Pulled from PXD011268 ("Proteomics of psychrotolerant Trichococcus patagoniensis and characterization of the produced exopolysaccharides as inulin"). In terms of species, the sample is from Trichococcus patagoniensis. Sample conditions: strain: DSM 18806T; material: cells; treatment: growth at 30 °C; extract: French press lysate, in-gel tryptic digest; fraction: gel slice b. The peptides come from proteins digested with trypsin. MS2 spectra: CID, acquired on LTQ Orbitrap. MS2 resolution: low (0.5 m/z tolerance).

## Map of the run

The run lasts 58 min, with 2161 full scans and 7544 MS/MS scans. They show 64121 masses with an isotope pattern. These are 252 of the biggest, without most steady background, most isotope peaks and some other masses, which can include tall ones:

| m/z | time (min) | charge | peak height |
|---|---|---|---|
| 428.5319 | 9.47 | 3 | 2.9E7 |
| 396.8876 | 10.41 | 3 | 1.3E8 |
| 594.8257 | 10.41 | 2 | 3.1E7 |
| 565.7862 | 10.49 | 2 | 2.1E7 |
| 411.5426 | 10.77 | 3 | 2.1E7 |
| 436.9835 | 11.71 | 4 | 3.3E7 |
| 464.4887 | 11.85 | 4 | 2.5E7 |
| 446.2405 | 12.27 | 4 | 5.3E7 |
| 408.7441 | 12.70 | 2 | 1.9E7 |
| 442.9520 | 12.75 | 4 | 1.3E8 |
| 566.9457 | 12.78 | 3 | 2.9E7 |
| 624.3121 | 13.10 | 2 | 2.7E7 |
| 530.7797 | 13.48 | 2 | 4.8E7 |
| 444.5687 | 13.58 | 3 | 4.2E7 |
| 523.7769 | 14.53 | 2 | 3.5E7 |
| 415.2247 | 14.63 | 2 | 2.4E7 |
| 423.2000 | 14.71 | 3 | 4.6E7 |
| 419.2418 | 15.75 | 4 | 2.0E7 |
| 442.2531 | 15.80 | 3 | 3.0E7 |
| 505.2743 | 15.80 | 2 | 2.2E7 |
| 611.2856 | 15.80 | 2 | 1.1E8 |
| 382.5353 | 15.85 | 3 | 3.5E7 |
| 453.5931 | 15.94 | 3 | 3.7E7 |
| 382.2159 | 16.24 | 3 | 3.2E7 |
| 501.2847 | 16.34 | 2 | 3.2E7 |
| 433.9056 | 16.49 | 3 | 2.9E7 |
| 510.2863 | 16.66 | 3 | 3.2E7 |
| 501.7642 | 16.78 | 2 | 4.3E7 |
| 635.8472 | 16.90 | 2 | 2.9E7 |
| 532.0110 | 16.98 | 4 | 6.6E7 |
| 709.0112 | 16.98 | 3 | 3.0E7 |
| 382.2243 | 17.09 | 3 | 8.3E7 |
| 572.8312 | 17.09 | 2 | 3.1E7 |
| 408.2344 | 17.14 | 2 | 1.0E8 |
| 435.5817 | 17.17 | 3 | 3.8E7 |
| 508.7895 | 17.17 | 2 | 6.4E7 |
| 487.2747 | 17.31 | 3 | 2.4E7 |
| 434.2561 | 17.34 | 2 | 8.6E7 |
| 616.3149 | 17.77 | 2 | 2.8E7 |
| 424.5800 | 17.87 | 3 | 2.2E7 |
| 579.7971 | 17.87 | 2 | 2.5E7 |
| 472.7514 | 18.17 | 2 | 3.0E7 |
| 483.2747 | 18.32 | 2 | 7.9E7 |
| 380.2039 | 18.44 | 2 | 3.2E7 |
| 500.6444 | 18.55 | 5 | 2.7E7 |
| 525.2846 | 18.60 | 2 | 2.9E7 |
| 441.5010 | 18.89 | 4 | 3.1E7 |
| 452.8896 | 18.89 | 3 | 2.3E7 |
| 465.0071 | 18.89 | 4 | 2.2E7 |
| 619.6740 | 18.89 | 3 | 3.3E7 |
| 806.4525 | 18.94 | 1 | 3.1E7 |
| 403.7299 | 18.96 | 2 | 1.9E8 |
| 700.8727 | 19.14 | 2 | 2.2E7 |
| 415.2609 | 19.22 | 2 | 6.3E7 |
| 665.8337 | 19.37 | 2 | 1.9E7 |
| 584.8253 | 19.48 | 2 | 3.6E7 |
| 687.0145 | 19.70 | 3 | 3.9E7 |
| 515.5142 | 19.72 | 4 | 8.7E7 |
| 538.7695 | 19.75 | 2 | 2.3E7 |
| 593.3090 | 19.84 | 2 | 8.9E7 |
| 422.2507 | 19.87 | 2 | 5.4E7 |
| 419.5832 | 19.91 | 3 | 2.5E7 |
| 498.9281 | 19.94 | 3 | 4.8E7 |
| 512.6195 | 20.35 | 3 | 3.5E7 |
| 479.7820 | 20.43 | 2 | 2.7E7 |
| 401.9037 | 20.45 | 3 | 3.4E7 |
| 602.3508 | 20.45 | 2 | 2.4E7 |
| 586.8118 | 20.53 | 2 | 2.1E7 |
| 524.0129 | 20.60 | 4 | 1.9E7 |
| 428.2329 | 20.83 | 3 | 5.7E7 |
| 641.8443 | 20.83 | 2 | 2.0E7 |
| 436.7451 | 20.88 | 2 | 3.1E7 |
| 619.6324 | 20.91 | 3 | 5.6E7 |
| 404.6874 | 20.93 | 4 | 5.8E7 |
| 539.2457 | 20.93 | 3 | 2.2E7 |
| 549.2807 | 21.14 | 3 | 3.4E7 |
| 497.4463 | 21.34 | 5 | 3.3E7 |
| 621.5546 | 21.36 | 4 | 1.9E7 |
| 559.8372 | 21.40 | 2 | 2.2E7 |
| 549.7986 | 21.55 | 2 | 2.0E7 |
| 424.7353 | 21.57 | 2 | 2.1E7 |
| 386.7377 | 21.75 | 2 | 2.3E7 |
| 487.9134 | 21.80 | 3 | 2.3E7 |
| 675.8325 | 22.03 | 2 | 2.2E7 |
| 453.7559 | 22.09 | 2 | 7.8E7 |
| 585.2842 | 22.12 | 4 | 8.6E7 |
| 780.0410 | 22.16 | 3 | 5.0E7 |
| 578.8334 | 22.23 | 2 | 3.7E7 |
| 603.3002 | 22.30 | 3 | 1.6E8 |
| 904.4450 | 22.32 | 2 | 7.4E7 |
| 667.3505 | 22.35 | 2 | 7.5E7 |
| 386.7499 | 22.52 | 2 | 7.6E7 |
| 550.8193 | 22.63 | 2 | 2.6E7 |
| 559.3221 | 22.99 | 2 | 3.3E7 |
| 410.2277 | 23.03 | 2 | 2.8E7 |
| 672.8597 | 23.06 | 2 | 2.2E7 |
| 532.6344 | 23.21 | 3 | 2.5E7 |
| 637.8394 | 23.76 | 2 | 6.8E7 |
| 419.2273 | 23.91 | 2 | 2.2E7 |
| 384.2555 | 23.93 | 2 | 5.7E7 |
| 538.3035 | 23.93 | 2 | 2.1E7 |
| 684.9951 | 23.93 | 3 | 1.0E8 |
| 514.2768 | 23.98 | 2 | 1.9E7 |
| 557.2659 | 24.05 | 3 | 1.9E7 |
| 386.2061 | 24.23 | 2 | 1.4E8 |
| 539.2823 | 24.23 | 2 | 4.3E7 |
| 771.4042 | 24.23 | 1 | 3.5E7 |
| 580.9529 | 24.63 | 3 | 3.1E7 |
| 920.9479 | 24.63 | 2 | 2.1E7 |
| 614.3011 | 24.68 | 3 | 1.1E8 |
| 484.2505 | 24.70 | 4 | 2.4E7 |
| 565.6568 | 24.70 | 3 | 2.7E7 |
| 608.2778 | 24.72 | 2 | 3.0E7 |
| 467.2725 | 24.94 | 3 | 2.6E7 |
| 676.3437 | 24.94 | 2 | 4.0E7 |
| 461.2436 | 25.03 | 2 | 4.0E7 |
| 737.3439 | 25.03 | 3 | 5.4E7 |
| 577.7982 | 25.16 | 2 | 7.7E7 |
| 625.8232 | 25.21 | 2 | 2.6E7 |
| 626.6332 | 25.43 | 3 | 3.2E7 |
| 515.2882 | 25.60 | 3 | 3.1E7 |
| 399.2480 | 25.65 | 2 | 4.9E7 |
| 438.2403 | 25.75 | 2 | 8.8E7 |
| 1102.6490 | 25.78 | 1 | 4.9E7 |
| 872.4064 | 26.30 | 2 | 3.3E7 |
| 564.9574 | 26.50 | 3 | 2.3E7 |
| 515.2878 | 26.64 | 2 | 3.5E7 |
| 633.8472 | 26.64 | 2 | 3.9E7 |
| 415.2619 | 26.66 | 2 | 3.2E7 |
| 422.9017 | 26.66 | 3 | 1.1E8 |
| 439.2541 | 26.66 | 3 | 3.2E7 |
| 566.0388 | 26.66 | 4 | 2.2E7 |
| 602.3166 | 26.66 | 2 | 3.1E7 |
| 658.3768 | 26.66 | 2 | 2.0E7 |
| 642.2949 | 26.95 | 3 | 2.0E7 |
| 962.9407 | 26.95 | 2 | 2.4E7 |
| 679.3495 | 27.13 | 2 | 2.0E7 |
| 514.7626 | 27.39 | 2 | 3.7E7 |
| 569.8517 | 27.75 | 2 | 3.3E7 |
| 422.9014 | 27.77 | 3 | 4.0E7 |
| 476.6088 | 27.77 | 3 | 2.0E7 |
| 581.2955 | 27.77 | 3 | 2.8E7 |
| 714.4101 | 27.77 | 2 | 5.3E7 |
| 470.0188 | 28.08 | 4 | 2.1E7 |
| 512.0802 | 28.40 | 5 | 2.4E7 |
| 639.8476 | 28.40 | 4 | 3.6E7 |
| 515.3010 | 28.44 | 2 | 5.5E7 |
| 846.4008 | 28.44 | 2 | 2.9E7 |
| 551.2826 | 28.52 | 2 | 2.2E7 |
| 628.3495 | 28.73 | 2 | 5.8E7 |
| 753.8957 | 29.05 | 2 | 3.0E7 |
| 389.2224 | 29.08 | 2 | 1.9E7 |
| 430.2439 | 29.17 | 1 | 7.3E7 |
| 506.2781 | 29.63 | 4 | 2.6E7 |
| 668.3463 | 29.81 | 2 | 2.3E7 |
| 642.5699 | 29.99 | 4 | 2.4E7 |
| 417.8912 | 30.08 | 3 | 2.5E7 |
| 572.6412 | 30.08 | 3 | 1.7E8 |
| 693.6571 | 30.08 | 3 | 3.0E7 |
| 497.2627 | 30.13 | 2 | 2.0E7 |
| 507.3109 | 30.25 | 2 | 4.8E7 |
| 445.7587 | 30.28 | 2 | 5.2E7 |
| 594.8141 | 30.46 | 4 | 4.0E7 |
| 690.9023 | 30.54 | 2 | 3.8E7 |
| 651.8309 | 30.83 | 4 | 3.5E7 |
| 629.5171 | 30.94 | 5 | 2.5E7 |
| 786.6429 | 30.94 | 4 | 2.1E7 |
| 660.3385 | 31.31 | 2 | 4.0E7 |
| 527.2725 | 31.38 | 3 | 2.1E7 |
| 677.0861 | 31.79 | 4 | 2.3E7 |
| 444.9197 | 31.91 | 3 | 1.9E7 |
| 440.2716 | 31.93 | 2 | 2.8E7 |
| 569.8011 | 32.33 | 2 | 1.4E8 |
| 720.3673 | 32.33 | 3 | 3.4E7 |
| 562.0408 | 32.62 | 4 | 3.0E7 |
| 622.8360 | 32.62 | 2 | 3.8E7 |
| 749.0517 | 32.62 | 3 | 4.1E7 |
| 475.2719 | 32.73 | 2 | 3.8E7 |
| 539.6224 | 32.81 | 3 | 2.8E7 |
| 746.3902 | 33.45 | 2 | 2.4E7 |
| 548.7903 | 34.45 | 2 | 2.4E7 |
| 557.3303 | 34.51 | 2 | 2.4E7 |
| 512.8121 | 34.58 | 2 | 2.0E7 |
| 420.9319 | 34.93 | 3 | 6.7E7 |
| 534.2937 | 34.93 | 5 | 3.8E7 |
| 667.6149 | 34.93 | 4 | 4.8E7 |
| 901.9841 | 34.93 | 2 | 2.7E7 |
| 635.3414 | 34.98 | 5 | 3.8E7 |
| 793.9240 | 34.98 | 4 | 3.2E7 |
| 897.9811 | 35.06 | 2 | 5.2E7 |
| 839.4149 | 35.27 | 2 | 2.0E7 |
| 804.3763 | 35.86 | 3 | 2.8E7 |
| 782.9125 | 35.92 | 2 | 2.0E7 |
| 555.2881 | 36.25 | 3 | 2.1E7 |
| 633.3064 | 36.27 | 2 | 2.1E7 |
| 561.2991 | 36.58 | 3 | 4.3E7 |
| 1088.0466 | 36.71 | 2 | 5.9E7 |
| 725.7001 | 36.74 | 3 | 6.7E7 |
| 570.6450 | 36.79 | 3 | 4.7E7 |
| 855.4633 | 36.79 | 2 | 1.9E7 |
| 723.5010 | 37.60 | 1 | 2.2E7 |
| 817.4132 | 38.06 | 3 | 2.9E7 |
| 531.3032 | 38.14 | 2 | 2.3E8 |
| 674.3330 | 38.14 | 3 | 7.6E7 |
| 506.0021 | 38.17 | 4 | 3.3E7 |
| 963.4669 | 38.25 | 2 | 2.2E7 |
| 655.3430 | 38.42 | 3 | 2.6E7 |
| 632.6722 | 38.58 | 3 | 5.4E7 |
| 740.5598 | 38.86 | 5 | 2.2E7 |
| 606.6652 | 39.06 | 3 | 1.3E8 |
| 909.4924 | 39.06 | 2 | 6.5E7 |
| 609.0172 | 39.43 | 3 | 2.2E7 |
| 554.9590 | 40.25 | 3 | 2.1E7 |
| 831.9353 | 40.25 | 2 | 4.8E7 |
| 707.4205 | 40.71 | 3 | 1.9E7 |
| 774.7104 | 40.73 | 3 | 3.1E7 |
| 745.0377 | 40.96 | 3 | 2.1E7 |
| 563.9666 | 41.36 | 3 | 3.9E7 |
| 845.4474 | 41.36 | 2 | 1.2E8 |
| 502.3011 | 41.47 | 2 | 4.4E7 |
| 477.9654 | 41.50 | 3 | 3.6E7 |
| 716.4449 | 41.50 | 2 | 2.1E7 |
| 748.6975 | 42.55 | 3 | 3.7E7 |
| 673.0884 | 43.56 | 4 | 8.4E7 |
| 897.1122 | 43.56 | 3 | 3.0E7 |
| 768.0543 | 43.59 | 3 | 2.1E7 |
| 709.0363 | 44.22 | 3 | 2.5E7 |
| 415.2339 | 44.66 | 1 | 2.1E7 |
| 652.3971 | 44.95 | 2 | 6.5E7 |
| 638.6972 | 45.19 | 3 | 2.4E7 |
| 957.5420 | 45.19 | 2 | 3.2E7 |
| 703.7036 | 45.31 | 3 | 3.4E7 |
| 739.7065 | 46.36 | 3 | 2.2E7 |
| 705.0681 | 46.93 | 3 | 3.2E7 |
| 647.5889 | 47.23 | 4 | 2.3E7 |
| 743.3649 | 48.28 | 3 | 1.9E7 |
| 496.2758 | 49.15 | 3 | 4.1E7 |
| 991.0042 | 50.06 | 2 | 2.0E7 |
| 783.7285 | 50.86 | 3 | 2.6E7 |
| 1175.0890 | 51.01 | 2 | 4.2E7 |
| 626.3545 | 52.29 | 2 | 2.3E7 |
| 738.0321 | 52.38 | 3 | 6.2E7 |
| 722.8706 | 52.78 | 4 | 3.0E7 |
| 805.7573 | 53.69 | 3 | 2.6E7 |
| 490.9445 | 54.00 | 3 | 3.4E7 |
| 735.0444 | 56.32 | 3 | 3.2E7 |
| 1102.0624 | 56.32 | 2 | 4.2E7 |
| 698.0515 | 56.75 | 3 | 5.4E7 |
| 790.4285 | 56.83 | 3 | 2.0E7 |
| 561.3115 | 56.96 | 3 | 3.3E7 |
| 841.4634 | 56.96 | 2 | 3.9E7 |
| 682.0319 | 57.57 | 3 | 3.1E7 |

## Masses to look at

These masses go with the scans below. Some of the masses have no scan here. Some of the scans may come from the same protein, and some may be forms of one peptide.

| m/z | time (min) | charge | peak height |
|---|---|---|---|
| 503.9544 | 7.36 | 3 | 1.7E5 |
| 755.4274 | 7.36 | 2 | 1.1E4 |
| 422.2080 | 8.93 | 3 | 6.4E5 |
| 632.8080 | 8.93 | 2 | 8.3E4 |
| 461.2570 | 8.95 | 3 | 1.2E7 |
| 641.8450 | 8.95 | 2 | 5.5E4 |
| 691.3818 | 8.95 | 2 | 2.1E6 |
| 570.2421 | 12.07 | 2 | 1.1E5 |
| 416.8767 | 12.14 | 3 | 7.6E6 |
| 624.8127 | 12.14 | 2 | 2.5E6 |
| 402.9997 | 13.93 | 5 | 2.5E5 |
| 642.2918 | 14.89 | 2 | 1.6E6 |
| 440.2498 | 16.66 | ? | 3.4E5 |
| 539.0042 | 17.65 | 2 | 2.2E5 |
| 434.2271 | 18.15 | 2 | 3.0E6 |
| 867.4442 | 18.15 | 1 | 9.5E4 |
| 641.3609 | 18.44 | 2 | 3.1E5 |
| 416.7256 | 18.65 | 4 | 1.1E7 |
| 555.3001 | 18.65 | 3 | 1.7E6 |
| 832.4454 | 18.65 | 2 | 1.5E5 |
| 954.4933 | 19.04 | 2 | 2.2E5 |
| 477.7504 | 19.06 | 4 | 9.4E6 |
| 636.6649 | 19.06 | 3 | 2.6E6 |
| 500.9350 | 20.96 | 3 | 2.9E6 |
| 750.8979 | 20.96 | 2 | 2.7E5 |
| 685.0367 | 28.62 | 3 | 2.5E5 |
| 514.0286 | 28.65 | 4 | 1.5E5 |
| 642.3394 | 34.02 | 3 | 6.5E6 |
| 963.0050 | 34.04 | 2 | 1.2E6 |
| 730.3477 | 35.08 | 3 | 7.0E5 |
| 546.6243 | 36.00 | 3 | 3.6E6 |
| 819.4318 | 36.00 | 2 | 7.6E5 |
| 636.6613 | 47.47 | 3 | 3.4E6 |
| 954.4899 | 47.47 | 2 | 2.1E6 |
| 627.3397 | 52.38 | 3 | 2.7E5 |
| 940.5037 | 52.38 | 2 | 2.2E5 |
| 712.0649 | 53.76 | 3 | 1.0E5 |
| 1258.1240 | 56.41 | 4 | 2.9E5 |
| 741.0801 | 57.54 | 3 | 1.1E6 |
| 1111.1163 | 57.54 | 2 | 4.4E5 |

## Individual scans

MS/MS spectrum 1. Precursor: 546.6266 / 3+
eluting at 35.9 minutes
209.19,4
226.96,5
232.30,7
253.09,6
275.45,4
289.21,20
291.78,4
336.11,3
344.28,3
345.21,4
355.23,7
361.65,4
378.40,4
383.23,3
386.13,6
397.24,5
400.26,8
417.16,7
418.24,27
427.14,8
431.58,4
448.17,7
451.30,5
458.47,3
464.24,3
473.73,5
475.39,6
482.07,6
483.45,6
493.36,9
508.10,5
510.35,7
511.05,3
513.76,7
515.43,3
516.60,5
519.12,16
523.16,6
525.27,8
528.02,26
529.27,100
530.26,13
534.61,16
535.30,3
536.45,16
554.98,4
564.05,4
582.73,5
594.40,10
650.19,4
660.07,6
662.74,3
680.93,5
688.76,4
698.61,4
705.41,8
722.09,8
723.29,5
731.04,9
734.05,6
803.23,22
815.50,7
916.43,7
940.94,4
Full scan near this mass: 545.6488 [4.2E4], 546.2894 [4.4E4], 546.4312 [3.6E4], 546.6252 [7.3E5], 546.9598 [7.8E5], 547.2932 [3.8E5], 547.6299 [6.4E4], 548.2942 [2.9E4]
Interpretation: MKDVLTDIQTGAFAK, 90%
Protein: Ketol-acid reductoisomerase (NADP(+)) (ilvC, A0A2T5IKW6)
Interpreted peaks: 493.36 -> y5 | 594.40 -> y6 +T | 722.09 -> y7 +Q | 361.65 -> y7^2 | 582.73 -> y11^2 | 803.23 -> b7 | 916.43 -> b8 +I | 705.41 -> y7-NH3 | 418.24 -> y8^2 or y4-H2O | 723.29 -> y7 isotope

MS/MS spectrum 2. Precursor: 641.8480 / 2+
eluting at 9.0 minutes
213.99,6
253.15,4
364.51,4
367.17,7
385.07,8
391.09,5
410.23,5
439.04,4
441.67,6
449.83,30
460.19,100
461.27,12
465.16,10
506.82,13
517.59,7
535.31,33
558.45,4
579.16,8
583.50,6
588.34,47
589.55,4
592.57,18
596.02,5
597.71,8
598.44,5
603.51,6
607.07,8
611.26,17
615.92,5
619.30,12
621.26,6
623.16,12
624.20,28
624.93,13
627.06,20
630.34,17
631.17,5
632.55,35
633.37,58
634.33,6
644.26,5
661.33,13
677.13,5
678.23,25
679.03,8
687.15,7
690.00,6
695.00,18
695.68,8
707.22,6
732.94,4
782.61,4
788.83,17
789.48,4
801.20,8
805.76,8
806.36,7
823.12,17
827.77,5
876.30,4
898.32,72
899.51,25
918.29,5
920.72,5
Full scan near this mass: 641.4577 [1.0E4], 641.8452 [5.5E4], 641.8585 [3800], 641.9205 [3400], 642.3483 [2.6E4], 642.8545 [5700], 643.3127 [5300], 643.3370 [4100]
Interpretation: VNGNPNVKPSTR, 99%
Protein: Catabolite control protein A (C8U37_109115, A0A2T5IKK2)
Interpreted peaks: 460.19 -> y4 | 588.34 -> y5 +K | 687.15 -> y6 +V | 801.20 -> y7 +N | 898.32 -> y8 +P | 449.83 -> y8^2 | 506.82 -> y9^2 +N | 535.31 -> y10^2 +G | 592.57 -> y11^2 +N | 213.99 -> b2 +VN | 385.07 -> b4 +GN | 596.02 -> b6 +PN | 695.00 -> b7 +V | 823.12 -> b8 +K | 465.16 -> b5-NH3 | 579.16 -> b6-NH3 | 677.13 -> b7-H2O | 678.23 -> b7-NH3 | 806.36 -> b8-NH3 | 632.55 -> precursor-H2O^2 | 461.27 -> y4 isotope | 679.03 -> b7-NH3 isotope | 899.51 -> y8 isotope

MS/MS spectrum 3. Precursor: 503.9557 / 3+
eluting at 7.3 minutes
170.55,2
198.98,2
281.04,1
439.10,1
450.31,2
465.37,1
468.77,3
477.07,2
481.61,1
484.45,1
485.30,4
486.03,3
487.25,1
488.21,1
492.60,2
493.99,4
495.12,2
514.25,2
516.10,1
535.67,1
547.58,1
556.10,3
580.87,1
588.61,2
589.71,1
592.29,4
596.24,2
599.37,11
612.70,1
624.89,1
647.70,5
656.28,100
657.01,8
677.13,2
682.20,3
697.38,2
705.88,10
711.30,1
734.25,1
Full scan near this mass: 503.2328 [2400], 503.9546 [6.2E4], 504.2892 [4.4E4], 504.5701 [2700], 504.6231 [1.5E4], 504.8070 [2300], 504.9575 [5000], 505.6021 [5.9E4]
Interpretation: VVNGNPNVKPSTRK, 99%
Protein: Catabolite control protein A (C8U37_109115, A0A2T5IKK2)
Interpreted peaks: 599.37 -> y11^2 | 656.28 -> y12^2 +N | 705.88 -> y13^2 +V | 198.98 -> b2 +VV

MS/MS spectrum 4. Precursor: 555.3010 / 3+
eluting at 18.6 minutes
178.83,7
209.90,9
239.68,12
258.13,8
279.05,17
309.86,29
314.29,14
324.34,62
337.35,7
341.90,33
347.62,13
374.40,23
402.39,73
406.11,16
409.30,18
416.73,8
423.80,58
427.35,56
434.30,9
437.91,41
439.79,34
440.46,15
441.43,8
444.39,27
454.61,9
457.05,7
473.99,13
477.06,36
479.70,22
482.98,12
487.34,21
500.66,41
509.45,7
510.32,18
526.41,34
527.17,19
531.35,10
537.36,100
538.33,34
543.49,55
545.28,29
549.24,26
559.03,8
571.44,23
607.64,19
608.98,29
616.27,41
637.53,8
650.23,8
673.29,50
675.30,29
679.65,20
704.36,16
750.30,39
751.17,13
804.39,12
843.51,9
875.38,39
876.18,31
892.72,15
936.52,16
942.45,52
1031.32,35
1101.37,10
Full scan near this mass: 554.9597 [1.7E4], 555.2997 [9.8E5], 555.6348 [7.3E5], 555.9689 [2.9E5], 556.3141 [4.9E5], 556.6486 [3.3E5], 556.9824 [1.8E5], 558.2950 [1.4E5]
Interpretation: QQGHQIEAVGAELRK, 99%
Protein: Ketol-acid reductoisomerase (NADP(+)) (ilvC, A0A2T5IKW6)
Interpreted peaks: 545.28 -> y4 | 616.27 -> y5 +A | 673.29 -> y6 +G | 337.35 -> y6^2 | 843.51 -> y8 +AV | 543.49 -> y10^2 +IE | 607.64 -> y11^2 +Q | 704.36 -> y13^2 +GH | 675.30 -> b6-NH3 | 549.24 -> precursor-H2O^3

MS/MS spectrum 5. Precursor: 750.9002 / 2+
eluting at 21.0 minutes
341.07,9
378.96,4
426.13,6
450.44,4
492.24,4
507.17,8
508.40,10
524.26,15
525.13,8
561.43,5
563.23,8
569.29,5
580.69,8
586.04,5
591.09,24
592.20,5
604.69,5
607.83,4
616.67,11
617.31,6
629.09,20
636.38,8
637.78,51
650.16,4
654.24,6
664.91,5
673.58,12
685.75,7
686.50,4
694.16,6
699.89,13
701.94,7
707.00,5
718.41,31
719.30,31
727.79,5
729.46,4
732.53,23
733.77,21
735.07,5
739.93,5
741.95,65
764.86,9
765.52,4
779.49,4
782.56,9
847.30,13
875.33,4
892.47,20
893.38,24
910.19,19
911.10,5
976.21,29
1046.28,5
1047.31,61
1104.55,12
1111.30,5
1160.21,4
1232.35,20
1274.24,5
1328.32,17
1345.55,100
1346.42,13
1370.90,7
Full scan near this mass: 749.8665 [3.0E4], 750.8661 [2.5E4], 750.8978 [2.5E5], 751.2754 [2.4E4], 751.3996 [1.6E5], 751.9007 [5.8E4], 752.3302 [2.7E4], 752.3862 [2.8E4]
Interpretation: LLNIHQQEQQLH, 99%
Protein: Uncharacterized protein YaaN involved in tellurite resistance (C8U37_101131, A0A2T5IR40)
Interpreted peaks: 654.24 -> y5 | 910.19 -> y7 +QQ | 1047.31 -> y8 +H | 524.26 -> y8^2 | 580.69 -> y9^2 +I | 637.78 -> y10^2 +N | 694.16 -> y11^2 +L | 341.07 -> b3 +LLN | 591.09 -> b5 +IH | 719.30 -> b6 +Q | 847.30 -> b7 +Q | 976.21 -> b8 +E | 1104.55 -> b9 +Q | 1232.35 -> b10 +Q | 616.67 -> b10^2 | 1345.55 -> b11 +L | 378.96 -> y3-H2O | 507.17 -> y4-H2O | 893.38 -> y7-NH3 | 426.13 -> a4 | 563.23 -> a5 | 741.95 -> precursor-H2O^2 | 592.20 -> b5 isotope | 911.10 -> y7 isotope | 1346.42 -> b11 isotope

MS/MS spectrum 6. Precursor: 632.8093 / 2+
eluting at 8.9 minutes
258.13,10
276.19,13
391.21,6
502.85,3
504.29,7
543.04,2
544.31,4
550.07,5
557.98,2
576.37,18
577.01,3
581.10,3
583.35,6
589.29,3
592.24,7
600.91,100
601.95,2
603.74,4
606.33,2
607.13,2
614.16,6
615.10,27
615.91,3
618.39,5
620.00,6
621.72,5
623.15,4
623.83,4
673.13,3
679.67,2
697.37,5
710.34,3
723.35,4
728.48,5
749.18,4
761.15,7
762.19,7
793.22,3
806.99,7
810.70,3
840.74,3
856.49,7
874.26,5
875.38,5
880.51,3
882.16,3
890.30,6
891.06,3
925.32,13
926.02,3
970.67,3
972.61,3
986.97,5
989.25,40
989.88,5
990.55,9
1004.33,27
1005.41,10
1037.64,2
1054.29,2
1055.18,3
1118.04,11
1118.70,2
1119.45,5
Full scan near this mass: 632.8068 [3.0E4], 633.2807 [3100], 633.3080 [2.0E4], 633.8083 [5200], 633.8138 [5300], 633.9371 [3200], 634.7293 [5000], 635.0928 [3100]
Interpretation: IM[Oxidation]NKEEIDEK, 99%
Protein: Catabolite control protein A (C8U37_109115, A0A2T5IKK2)
Interpreted peaks: 276.19 -> y2 +EK | 391.21 -> y3 +D | 504.29 -> y4 +I | 762.19 -> y6 +EE | 890.30 -> y7 +K | 1004.33 -> y8 +N | 576.37 -> y9^2 +M[Oxidation] | 761.15 -> b6 | 874.26 -> b7 +I | 989.25 -> b8 +D | 258.13 -> y2-H2O | 614.16 -> b5-H2O | 615.10 -> b5-NH3 or y5-H2O | 1005.41 -> y8 isotope

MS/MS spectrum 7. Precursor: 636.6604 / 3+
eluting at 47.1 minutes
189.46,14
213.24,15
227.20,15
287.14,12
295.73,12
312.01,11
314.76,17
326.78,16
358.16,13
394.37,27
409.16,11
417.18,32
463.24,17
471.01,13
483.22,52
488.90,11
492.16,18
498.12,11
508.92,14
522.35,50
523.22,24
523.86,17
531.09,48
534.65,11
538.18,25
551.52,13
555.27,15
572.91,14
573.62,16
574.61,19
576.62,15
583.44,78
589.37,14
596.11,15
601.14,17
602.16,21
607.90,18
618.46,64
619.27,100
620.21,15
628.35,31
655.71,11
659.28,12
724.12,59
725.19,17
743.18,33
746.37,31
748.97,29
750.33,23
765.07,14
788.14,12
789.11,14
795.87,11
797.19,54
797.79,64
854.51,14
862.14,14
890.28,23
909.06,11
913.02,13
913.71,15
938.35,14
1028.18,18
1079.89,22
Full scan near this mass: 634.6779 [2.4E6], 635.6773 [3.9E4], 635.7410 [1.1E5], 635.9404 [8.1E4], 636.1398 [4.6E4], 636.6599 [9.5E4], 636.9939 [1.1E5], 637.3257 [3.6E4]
Interpretation: GSAVPALFAVYQDATGNAR, 90%
Protein: Ketol-acid reductoisomerase (NADP(+)) (ilvC, A0A2T5IKW6)
Interpreted peaks: 417.18 -> y4 | 589.37 -> y6 +AT | 498.12 -> y9^2 +YQD | 583.44 -> y11^2 +AV | 748.97 -> y14^2 +ALF | 797.79 -> y15^2 +P | 483.22 -> b6 | 743.18 -> b8 +LF | 746.37 -> b15^2

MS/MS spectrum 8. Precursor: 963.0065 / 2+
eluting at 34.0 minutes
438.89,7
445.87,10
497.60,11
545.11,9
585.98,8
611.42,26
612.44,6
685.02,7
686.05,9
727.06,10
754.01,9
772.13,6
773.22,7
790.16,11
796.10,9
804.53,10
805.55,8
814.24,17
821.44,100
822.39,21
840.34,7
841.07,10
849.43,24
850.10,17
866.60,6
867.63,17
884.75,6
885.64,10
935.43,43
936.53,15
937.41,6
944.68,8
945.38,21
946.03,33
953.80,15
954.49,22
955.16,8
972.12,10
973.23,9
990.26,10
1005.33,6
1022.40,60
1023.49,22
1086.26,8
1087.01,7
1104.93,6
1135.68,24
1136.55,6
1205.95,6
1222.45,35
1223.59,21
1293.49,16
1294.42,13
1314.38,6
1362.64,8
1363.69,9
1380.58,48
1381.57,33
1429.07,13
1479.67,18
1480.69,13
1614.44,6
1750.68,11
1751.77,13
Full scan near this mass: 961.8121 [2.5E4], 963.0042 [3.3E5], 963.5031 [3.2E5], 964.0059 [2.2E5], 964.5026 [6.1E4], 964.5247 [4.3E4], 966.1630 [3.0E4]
Interpretation: NIAFVSASLSNPINGQHR, 99%
Protein: Catabolite control protein A (C8U37_109115, A0A2T5IKK2)
Interpreted peaks: 611.42 -> y5 | 821.44 -> y7 +PI | 935.43 -> y8 +N | 1022.40 -> y9 +S | 1135.68 -> y10 +L | 1222.45 -> y11 +S | 1293.49 -> y12 +A | 1380.58 -> y13 +S | 1479.67 -> y14 +V | 814.24 -> y15^2 +F | 849.43 -> y16^2 +A | 545.11 -> b5 | 790.16 -> b8 +SAS | 990.26 -> b10 +LS | 1750.68 -> b17 | 1005.33 -> y9-NH3 | 1362.64 -> y13-H2O | 1363.69 -> y13-NH3 | 840.34 -> y16-H2O^2 | 772.13 -> b8-H2O | 773.22 -> b8-NH3 | 953.80 -> precursor-H2O^2 | 612.44 -> y5 isotope | 822.39 -> y7 isotope | 936.53 -> y8 isotope | 1023.49 -> y9 isotope | 1136.55 -> y10 isotope | 1223.59 -> y11 isotope | 1294.42 -> y12 isotope | 1381.57 -> y13 isotope | 1480.69 -> y14 isotope | 1751.77 -> b17 isotope

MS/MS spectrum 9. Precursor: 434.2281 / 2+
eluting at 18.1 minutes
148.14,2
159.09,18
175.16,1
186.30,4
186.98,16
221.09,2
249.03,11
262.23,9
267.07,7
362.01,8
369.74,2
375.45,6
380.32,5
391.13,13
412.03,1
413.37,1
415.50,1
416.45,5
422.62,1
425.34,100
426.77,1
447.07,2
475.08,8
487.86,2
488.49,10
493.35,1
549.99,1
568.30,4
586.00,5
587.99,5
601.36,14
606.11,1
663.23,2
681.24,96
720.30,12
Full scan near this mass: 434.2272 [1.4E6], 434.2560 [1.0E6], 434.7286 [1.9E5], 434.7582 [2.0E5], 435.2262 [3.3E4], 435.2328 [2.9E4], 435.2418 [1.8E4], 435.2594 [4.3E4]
Interpretation: SVLKYEE, 95%
Protein: Carbonic anhydrase (C8U37_11048, A0A2T5IK01)
Interpreted peaks: 148.14 -> y1 +E | 568.30 -> y4 +KYE | 681.24 -> y5 +L | 391.13 -> y6^2 +V | 186.98 -> b2 +SV | 720.30 -> b6 | 663.23 -> y5-H2O | 159.09 -> a2 | 425.34 -> precursor-H2O^2

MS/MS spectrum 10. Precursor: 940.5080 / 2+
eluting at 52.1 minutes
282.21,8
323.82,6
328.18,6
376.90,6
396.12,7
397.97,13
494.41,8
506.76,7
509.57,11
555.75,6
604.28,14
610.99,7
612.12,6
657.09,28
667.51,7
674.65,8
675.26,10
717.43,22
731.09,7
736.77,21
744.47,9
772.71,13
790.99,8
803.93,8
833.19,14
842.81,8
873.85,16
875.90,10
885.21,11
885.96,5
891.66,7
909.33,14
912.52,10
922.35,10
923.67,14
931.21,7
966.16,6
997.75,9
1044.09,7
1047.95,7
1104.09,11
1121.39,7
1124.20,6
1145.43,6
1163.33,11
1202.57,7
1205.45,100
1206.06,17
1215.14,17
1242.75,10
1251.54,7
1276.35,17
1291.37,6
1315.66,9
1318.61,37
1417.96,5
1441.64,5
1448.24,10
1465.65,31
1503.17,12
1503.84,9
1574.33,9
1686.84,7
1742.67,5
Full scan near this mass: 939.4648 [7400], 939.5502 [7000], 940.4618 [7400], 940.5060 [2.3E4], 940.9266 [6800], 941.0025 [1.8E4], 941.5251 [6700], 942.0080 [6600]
Interpretation: LTSIM[Oxidation]LPLYDIGAVAMR, 99%
Protein: Catabolite control protein A (C8U37_109115, A0A2T5IKK2)
Interpreted peaks: 376.90 -> y3 +AMR | 604.28 -> y6 +GAV | 717.43 -> y7 +I | 1205.45 -> y11 | 1318.61 -> y12 +L | 1465.65 -> y13 +M[Oxidation] | 833.19 -> y15^2 +SI | 675.26 -> b6 | 885.21 -> b8 +PL | 1163.33 -> b10 +YD | 1276.35 -> b11 +I | 1503.84 -> b14 +GAV | 657.09 -> b6-H2O | 1145.43 -> b10-H2O | 1315.66 -> b12-H2O | 744.47 -> a7

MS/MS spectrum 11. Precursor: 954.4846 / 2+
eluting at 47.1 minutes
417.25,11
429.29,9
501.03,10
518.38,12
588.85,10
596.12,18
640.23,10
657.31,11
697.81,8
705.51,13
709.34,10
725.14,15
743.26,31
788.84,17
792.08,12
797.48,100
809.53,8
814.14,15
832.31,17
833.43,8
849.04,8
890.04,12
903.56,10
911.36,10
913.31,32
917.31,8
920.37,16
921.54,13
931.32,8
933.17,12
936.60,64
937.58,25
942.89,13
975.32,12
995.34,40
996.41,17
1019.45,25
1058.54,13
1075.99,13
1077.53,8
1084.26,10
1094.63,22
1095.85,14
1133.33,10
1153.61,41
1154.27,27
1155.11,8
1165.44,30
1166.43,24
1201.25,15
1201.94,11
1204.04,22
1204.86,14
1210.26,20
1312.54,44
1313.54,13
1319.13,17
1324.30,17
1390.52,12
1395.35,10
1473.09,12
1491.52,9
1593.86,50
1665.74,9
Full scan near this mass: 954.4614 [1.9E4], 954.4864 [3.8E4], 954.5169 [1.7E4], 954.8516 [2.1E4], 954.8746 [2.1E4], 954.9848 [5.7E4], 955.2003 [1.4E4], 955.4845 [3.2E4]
Same neutral mass as scan 7, at another charge and at about the same time. Shared peaks include that scan's b8, y4 and y15^2.
Interpretation: GSAVPALFAVYQDATGNAR, 99%
Protein: Ketol-acid reductoisomerase (NADP(+)) (ilvC, A0A2T5IKW6)
Interpreted peaks: 417.25 -> y4 | 518.38 -> y5 +T | 832.31 -> y8 +QDA | 995.34 -> y9 +Y | 1094.63 -> y10 +V | 1165.44 -> y11 +A | 1312.54 -> y12 +F | 1593.86 -> y15 +PAL | 797.48 -> y15^2 | 596.12 -> b7 | 743.26 -> b8 +F | 913.31 -> b10 +AV | 1390.52 -> b14 | 1491.52 -> b15 +T | 501.03 -> y5-NH3 | 1058.54 -> b11-H2O | 833.43 -> y8 isotope | 996.41 -> y9 isotope | 1166.43 -> y11 isotope | 1313.54 -> y12 isotope

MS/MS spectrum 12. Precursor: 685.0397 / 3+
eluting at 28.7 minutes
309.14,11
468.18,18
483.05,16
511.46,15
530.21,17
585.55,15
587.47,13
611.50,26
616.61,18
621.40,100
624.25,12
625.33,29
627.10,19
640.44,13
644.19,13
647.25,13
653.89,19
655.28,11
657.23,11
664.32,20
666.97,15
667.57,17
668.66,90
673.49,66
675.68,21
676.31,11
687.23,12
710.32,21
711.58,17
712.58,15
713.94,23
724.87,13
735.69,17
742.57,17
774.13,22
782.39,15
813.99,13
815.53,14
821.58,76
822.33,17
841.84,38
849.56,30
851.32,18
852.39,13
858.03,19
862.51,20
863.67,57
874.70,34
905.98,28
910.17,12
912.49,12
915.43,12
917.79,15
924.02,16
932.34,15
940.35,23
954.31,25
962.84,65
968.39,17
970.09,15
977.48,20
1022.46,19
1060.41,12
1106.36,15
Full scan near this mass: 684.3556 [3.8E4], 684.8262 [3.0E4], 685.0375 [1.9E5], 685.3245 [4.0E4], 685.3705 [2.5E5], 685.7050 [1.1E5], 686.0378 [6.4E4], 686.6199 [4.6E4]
Relative to scan 8, the neutral mass is about 128.10 Da heavier. Recurring here: that scan's y5, y7, y9, y15^2 and y16^2. Moved by the same mass: scan 8's b5 to 673.49 (b6 here).
Interpretation: KNIAFVSASLSNPINGQHR, 99%
Protein: Catabolite control protein A (C8U37_109115, A0A2T5IKK2)
Interpreted peaks: 611.50 -> y5 | 821.58 -> y7 +PI | 1022.46 -> y9 +SN | 813.99 -> y15^2 | 849.56 -> y16^2 +A | 905.98 -> y17^2 +I | 962.84 -> y18^2 +N | 673.49 -> b6 | 940.35 -> b18^2 | 742.57 -> b7-H2O

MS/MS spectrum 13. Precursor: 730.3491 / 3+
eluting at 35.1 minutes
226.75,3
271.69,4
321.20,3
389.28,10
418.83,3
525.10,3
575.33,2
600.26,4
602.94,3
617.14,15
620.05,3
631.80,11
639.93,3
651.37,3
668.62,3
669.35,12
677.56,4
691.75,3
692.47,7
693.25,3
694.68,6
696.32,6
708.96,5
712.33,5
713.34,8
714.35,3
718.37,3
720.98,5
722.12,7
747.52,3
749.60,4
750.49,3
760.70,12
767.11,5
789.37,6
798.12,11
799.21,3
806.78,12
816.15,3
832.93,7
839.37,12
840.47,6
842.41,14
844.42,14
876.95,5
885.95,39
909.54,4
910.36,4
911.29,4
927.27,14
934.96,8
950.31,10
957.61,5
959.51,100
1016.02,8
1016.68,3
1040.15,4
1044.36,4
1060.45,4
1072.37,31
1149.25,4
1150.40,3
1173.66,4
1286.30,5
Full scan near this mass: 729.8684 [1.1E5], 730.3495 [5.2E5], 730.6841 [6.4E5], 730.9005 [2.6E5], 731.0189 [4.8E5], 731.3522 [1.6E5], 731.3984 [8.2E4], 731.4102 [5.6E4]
Interpretation: TGIFSAEDEKALEEGSGFSSK, 99%
Protein: AGZA family xanthine/uracil permease-like MFS transporter (C8U37_10565, A0A2T5IMZ1)
Interpreted peaks: 321.20 -> y3 +SSK | 525.10 -> y5 +GF | 669.35 -> y7 +GS | 927.27 -> y9 +EE | 806.78 -> y15^2 | 842.41 -> y16^2 +A | 885.95 -> y17^2 +S | 959.51 -> y18^2 +F | 1016.02 -> y19^2 +I | 1044.36 -> y20^2 +G | 950.31 -> b9 | 575.33 -> b11^2 +KA | 631.80 -> b12^2 +L | 696.32 -> b13^2 +E | 760.70 -> b14^2 +E | 789.37 -> b15^2 +G | 832.93 -> b16^2 +S | 934.96 -> b18^2 +GF | 798.12 -> y8 or y15-H2O^2

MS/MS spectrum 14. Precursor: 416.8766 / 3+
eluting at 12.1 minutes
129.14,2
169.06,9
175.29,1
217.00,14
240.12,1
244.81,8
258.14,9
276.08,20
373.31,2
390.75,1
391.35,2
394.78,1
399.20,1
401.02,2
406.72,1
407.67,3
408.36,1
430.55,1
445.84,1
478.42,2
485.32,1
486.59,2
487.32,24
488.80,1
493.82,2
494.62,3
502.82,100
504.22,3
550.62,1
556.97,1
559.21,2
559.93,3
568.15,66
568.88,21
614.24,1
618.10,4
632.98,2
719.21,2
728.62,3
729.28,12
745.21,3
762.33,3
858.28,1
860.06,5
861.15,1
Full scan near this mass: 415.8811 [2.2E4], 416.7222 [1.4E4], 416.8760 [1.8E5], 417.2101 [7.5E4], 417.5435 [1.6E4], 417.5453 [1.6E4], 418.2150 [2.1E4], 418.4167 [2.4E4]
Compared with scan 6, the neutral mass is about 16.00 Da lighter. Shared peaks include scan 6's y2, y4 and y6. Moved by the same mass, divided by the ion's charge: scan 6's b6 to 745.21, y9^2 to 568.15.
Interpretation: IMNKEEIDEK, 99%
Protein: Catabolite control protein A (C8U37_109115, A0A2T5IKK2)
Interpreted peaks: 276.08 -> y2 +EK | 504.22 -> y4 +ID | 762.33 -> y6 +EE | 502.82 -> y8^2 +NK | 568.15 -> y9^2 +M | 745.21 -> b6 | 258.14 -> y2-H2O | 493.82 -> y8-H2O^2 | 559.21 -> y9-H2O^2 | 217.00 -> a2 | 487.32 -> b4 or b8^2

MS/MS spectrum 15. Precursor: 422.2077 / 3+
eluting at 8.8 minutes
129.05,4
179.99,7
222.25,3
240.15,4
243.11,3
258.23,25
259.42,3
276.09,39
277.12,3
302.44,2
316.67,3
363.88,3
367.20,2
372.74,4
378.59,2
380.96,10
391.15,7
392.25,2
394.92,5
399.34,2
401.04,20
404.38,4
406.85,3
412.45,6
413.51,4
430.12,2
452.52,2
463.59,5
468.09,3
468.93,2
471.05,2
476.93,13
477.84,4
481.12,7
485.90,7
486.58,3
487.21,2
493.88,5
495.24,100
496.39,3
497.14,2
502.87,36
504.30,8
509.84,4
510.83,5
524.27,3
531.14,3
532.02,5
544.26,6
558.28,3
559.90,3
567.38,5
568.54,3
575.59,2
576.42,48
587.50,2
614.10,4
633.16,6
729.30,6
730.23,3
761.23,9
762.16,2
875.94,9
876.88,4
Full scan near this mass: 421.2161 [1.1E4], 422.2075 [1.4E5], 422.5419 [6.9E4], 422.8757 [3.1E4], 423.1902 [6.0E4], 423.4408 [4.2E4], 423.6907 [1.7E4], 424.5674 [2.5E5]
Same neutral mass as scan 6, in a different charge state and at about the same time. Shared peaks include that scan's b6, y2, y3, y4 and y9^2.
Interpretation: IM[Oxidation]NKEEIDEK, 99%
Protein: Catabolite control protein A (C8U37_109115, A0A2T5IKK2)
Interpreted peaks: 276.09 -> y2 +EK | 391.15 -> y3 +D | 504.30 -> y4 +I | 633.16 -> y5 +E | 502.87 -> y8^2 +NKE | 576.42 -> y9^2 +M[Oxidation] | 761.23 -> b6 | 380.96 -> b6^2 | 495.24 -> b8^2 +ID | 258.23 -> y2-H2O | 392.25 -> y3 isotope

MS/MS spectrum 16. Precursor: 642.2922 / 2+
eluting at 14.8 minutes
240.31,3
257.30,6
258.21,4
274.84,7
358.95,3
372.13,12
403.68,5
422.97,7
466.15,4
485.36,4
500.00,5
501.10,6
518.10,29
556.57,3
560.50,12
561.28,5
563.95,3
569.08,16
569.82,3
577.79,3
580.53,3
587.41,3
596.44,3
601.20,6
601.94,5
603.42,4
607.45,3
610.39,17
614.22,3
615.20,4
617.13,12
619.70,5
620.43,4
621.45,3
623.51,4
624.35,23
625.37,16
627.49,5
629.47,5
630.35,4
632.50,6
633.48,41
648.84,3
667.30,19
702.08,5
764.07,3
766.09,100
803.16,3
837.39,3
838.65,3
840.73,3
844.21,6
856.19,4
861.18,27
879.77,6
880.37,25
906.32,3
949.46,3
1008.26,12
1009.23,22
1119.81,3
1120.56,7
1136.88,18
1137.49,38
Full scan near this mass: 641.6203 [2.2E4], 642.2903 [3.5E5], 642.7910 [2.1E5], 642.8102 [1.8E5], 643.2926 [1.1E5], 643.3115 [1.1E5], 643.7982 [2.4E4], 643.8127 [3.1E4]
Interpretation: KM[Oxidation]M[Oxidation]PFVNEQQ, 99%
Protein: Ketol-acid reductoisomerase (NADP(+)) (ilvC, A0A2T5IKW6)
Interpreted peaks: 274.84 -> y2 +QQ | 518.10 -> y4 +NE | 617.13 -> y5 +V | 764.07 -> y6 +F | 861.18 -> y7 +P | 1008.26 -> y8 +M[Oxidation] | 422.97 -> b3 +KM[Oxidation]M[Oxidation] | 667.30 -> b5 +PF | 766.09 -> b6 +V | 880.37 -> b7 +N | 1009.23 -> b8 +E | 1137.49 -> b9 +Q | 500.00 -> y4-H2O | 501.10 -> y4-NH3 | 844.21 -> y7-NH3 | 633.48 -> precursor-H2O^2

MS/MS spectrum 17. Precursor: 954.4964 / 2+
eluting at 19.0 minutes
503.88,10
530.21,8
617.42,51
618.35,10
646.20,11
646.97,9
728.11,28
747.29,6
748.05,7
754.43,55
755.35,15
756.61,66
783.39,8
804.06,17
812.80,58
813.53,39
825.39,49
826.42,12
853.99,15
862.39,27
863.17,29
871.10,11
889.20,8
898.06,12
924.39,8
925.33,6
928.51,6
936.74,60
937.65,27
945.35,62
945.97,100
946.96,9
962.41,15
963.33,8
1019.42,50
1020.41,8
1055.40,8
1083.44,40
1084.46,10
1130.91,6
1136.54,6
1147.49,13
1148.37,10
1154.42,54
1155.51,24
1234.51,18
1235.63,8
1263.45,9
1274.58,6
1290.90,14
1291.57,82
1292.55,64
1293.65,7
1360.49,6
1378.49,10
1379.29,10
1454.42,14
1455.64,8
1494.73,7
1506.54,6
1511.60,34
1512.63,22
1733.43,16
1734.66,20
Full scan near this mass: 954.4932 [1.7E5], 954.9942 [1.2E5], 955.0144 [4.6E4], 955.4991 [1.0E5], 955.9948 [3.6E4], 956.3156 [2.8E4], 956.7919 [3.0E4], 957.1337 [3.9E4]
Interpretation: IAVIGYGSQGHAHSQNLR, 99%
Protein: Ketol-acid reductoisomerase (NADP(+)) (ilvC, A0A2T5IKW6)
Interpreted peaks: 530.21 -> y4 | 754.43 -> y6 +HS | 825.39 -> y7 +A | 962.41 -> y8 +H | 1019.42 -> y9 +G | 1147.49 -> y10 +Q | 1234.51 -> y11 +S | 1291.57 -> y12 +G | 728.11 -> y13^2 +Y | 1511.60 -> y14 +G | 756.61 -> y14^2 | 812.80 -> y15^2 +I | 862.39 -> y16^2 +V | 898.06 -> y17^2 +A | 1083.44 -> b11 | 1154.42 -> b12 +A | 1378.49 -> b14 +HS | 1506.54 -> b15 +Q | 1494.73 -> y14-NH3 | 747.29 -> y14-H2O^2 | 804.06 -> y15-H2O^2 | 928.51 -> b10-H2O | 1136.54 -> b12-H2O | 1360.49 -> b14-H2O | 1055.40 -> a11 | 617.42 -> b6 or y5 | 945.35 -> precursor-H2O^2 | 755.35 -> y6 isotope | 826.42 -> y7 isotope | 963.33 -> y8 isotope | 1020.41 -> y9 isotope | 1084.46 -> b11 isotope | 1148.37 -> y10 isotope | 1155.51 -> b12 isotope | 1235.63 -> y11 isotope | 1292.55 -> y12 isotope | 1379.29 -> b14 isotope | 1512.63 -> y14 isotope

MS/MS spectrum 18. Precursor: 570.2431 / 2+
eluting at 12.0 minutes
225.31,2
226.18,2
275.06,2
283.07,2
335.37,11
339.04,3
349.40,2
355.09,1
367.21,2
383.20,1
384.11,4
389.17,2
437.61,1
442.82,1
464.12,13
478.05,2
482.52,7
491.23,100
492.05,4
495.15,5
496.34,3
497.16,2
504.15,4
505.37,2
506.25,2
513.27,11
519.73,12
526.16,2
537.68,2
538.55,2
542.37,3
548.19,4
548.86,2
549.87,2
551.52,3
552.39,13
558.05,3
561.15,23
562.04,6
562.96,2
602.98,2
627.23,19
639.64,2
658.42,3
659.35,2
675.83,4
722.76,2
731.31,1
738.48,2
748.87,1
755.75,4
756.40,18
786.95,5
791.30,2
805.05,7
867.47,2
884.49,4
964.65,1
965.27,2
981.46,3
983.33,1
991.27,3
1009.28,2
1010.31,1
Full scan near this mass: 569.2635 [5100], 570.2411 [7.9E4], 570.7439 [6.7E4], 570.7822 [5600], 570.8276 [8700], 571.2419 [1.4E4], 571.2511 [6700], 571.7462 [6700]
Interpretation: TGPQEYEC[Carbamidomethyl]R, 99%
Protein: Putative oxidoreductase (C8U37_105106, A0A2T5IN10)
Interpreted peaks: 335.37 -> y2 +C[Carbamidomethyl]R | 464.12 -> y3 +E | 627.23 -> y4 +Y | 756.40 -> y5 +E | 884.49 -> y6 +Q | 981.46 -> y7 +P | 491.23 -> y7^2 | 519.73 -> y8^2 +G | 384.11 -> b4 | 513.27 -> b5 +E | 367.21 -> b4-NH3 | 495.15 -> b5-H2O | 658.42 -> b6-H2O | 561.15 -> precursor-H2O^2

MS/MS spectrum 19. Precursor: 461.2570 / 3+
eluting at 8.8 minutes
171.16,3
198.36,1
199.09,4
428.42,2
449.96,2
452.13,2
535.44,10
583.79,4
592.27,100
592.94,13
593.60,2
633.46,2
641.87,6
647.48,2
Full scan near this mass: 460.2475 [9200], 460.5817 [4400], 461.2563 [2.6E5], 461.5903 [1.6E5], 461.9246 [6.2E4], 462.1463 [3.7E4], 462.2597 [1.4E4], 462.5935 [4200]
Relative to scan 3, the neutral mass is about 128.10 Da lighter. Recurring here: that scan's b2. Shifted by that mass, divided by the ion's charge: scan 3's y11^2 to 535.44 (y10^2 here), y12^2 to 592.27 (y11^2 here), y13^2 to 641.87 (y12^2 here).
Interpretation: VVNGNPNVKPSTR, 90%
Protein: Catabolite control protein A (C8U37_109115, A0A2T5IKK2)
Interpreted peaks: 535.44 -> y10^2 | 592.27 -> y11^2 +N | 641.87 -> y12^2 +V | 199.09 -> b2 +VV | 171.16 -> a2

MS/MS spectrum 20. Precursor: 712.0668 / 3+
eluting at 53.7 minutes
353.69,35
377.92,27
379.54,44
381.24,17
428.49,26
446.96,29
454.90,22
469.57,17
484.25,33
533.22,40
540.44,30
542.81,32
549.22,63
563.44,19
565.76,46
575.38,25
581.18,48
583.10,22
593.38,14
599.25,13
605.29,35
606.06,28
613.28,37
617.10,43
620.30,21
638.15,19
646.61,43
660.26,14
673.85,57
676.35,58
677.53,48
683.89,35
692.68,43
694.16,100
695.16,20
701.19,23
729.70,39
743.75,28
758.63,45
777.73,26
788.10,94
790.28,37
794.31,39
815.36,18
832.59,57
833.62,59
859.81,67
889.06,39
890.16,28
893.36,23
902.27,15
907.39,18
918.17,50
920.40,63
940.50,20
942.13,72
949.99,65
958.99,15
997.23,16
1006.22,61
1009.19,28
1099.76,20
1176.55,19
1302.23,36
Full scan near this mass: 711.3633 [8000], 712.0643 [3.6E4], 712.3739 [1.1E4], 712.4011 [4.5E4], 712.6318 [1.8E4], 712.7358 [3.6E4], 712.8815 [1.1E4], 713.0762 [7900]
Interpretation: LIIDSPKDFFVAGLADTLAK, 90%
Protein: Putative oxidoreductase (C8U37_105106, A0A2T5IN10)
Interpreted peaks: 599.25 -> y17^3 | 1176.55 -> b10 | 673.85 -> b12^2 +VA | 794.31 -> b15^2 +GLA | 958.99 -> b18^2 +DTL

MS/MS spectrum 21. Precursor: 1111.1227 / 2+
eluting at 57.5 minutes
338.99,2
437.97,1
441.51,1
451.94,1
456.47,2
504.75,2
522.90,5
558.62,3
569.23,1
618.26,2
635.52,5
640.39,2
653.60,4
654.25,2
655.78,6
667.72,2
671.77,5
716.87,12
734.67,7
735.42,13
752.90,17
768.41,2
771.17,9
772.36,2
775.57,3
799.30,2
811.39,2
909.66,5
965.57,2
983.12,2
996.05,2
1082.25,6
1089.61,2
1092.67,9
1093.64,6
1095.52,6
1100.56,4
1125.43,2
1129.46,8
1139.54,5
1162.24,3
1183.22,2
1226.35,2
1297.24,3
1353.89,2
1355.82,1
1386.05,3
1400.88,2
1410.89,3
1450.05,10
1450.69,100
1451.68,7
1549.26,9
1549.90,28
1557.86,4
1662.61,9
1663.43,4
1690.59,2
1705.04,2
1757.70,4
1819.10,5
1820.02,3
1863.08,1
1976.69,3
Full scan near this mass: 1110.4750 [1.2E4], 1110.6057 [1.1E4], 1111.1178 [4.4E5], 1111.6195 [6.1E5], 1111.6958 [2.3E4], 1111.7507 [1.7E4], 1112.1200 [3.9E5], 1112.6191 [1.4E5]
Interpretation: TTTVGVIVPDVTNLFFASLAR, 99%
Protein: Catabolite control protein A (C8U37_109115, A0A2T5IKK2)
Interpreted peaks: 811.39 -> y7 | 1139.54 -> y10 +TNL | 1450.69 -> y13 +PDV | 1549.90 -> y14 +V | 775.57 -> y14^2 | 1662.61 -> y15 +I | 1819.10 -> y17 +GV | 771.17 -> b8 | 1410.89 -> b14 | 1557.86 -> b15 +F | 1705.04 -> b16 +F | 716.87 -> y13-H2O^2 | 1757.70 -> b17-H2O | 772.36 -> b8 isotope | 1451.68 -> y13 isotope | 1663.43 -> y15 isotope | 1820.02 -> y17 isotope

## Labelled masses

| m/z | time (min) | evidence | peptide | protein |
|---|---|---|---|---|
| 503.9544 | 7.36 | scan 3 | VVNGNPNVKPSTRK | Catabolite control protein A (A0A2T5IKK2) |
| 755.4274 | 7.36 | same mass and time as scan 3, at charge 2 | VVNGNPNVKPSTRK | Catabolite control protein A (A0A2T5IKK2) |
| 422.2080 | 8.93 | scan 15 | IM[Oxidation]NKEEIDEK | Catabolite control protein A (A0A2T5IKK2) |
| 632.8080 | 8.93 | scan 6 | IM[Oxidation]NKEEIDEK | Catabolite control protein A (A0A2T5IKK2) |
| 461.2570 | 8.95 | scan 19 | VVNGNPNVKPSTR | Catabolite control protein A (A0A2T5IKK2) |
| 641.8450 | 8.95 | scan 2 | VNGNPNVKPSTR | Catabolite control protein A (A0A2T5IKK2) |
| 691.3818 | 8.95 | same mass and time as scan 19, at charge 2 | VVNGNPNVKPSTR | Catabolite control protein A (A0A2T5IKK2) |
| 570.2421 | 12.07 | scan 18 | TGPQEYEC[Carbamidomethyl]R | Putative oxidoreductase (A0A2T5IN10) |
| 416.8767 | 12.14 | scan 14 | IMNKEEIDEK | Catabolite control protein A (A0A2T5IKK2) |
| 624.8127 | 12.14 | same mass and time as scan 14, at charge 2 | IMNKEEIDEK | Catabolite control protein A (A0A2T5IKK2) |
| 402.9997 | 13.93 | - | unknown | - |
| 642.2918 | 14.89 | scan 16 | KM[Oxidation]M[Oxidation]PFVNEQQ | ilvC |
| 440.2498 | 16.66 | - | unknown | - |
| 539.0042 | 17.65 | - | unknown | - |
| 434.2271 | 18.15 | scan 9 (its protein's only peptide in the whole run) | SVLKYEE | Carbonic anhydrase (A0A2T5IK01) (rests on one peptide) |
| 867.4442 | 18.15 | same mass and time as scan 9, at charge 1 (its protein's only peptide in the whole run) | SVLKYEE | Carbonic anhydrase (A0A2T5IK01) (rests on one peptide) |
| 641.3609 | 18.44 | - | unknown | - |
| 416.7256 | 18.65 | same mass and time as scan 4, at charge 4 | QQGHQIEAVGAELRK | ilvC |
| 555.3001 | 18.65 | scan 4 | QQGHQIEAVGAELRK | ilvC |
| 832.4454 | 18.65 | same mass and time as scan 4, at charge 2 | QQGHQIEAVGAELRK | ilvC |
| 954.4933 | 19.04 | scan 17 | IAVIGYGSQGHAHSQNLR | ilvC |
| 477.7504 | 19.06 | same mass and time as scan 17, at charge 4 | IAVIGYGSQGHAHSQNLR | ilvC |
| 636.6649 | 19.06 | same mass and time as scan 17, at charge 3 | IAVIGYGSQGHAHSQNLR | ilvC |
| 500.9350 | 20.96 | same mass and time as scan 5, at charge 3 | LLNIHQQEQQLH | Uncharacterized protein YaaN involved in tellurite resistance (A0A2T5IR40) |
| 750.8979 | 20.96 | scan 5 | LLNIHQQEQQLH | Uncharacterized protein YaaN involved in tellurite resistance (A0A2T5IR40) |
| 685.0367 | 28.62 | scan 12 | KNIAFVSASLSNPINGQHR | Catabolite control protein A (A0A2T5IKK2) |
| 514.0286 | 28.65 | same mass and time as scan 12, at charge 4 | KNIAFVSASLSNPINGQHR | Catabolite control protein A (A0A2T5IKK2) |
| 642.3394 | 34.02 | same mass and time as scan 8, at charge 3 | NIAFVSASLSNPINGQHR | Catabolite control protein A (A0A2T5IKK2) |
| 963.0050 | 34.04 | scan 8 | NIAFVSASLSNPINGQHR | Catabolite control protein A (A0A2T5IKK2) |
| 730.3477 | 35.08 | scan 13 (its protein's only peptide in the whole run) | TGIFSAEDEKALEEGSGFSSK | AGZA family xanthine/uracil permease-like MFS transporter (A0A2T5IMZ1) (rests on one peptide) |
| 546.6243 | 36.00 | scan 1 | MKDVLTDIQTGAFAK | ilvC |
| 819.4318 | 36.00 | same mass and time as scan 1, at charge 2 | MKDVLTDIQTGAFAK | ilvC |
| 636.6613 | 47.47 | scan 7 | GSAVPALFAVYQDATGNAR | ilvC |
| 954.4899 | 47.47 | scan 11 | GSAVPALFAVYQDATGNAR | ilvC |
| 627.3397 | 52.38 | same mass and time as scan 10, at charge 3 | LTSIM[Oxidation]LPLYDIGAVAMR | Catabolite control protein A (A0A2T5IKK2) |
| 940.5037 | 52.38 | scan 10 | LTSIM[Oxidation]LPLYDIGAVAMR | Catabolite control protein A (A0A2T5IKK2) |
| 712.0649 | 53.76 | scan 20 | LIIDSPKDFFVAGLADTLAK | Putative oxidoreductase (A0A2T5IN10) |
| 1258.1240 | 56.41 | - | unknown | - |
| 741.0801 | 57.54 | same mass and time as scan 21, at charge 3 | TTTVGVIVPDVTNLFFASLAR | Catabolite control protein A (A0A2T5IKK2) |
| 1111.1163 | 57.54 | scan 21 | TTTVGVIVPDVTNLFFASLAR | Catabolite control protein A (A0A2T5IKK2) |

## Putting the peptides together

- Scans 1, 4, 7, 11, 16 and 17: 5 peptides of Ketol-acid reductoisomerase (NADP(+)) (ilvC, A0A2T5IKW6). These scans cover residues 20-37, 143-161, 274-288 and 308-331 of its 331 residues.
- Scans 2, 3, 6, 8, 10, 12, 14, 15, 19 and 21: 8 peptides of Catabolite control protein A (C8U37_109115, A0A2T5IKK2). These scans cover residues 25-38, 63-83, 181-199, 288-304 and 309-318 of its 336 residues.
- Scans 18 and 20: 2 peptides of Putative oxidoreductase (C8U37_105106, A0A2T5IN10). These scans cover residues 9-17 and 160-179 of its 370 residues.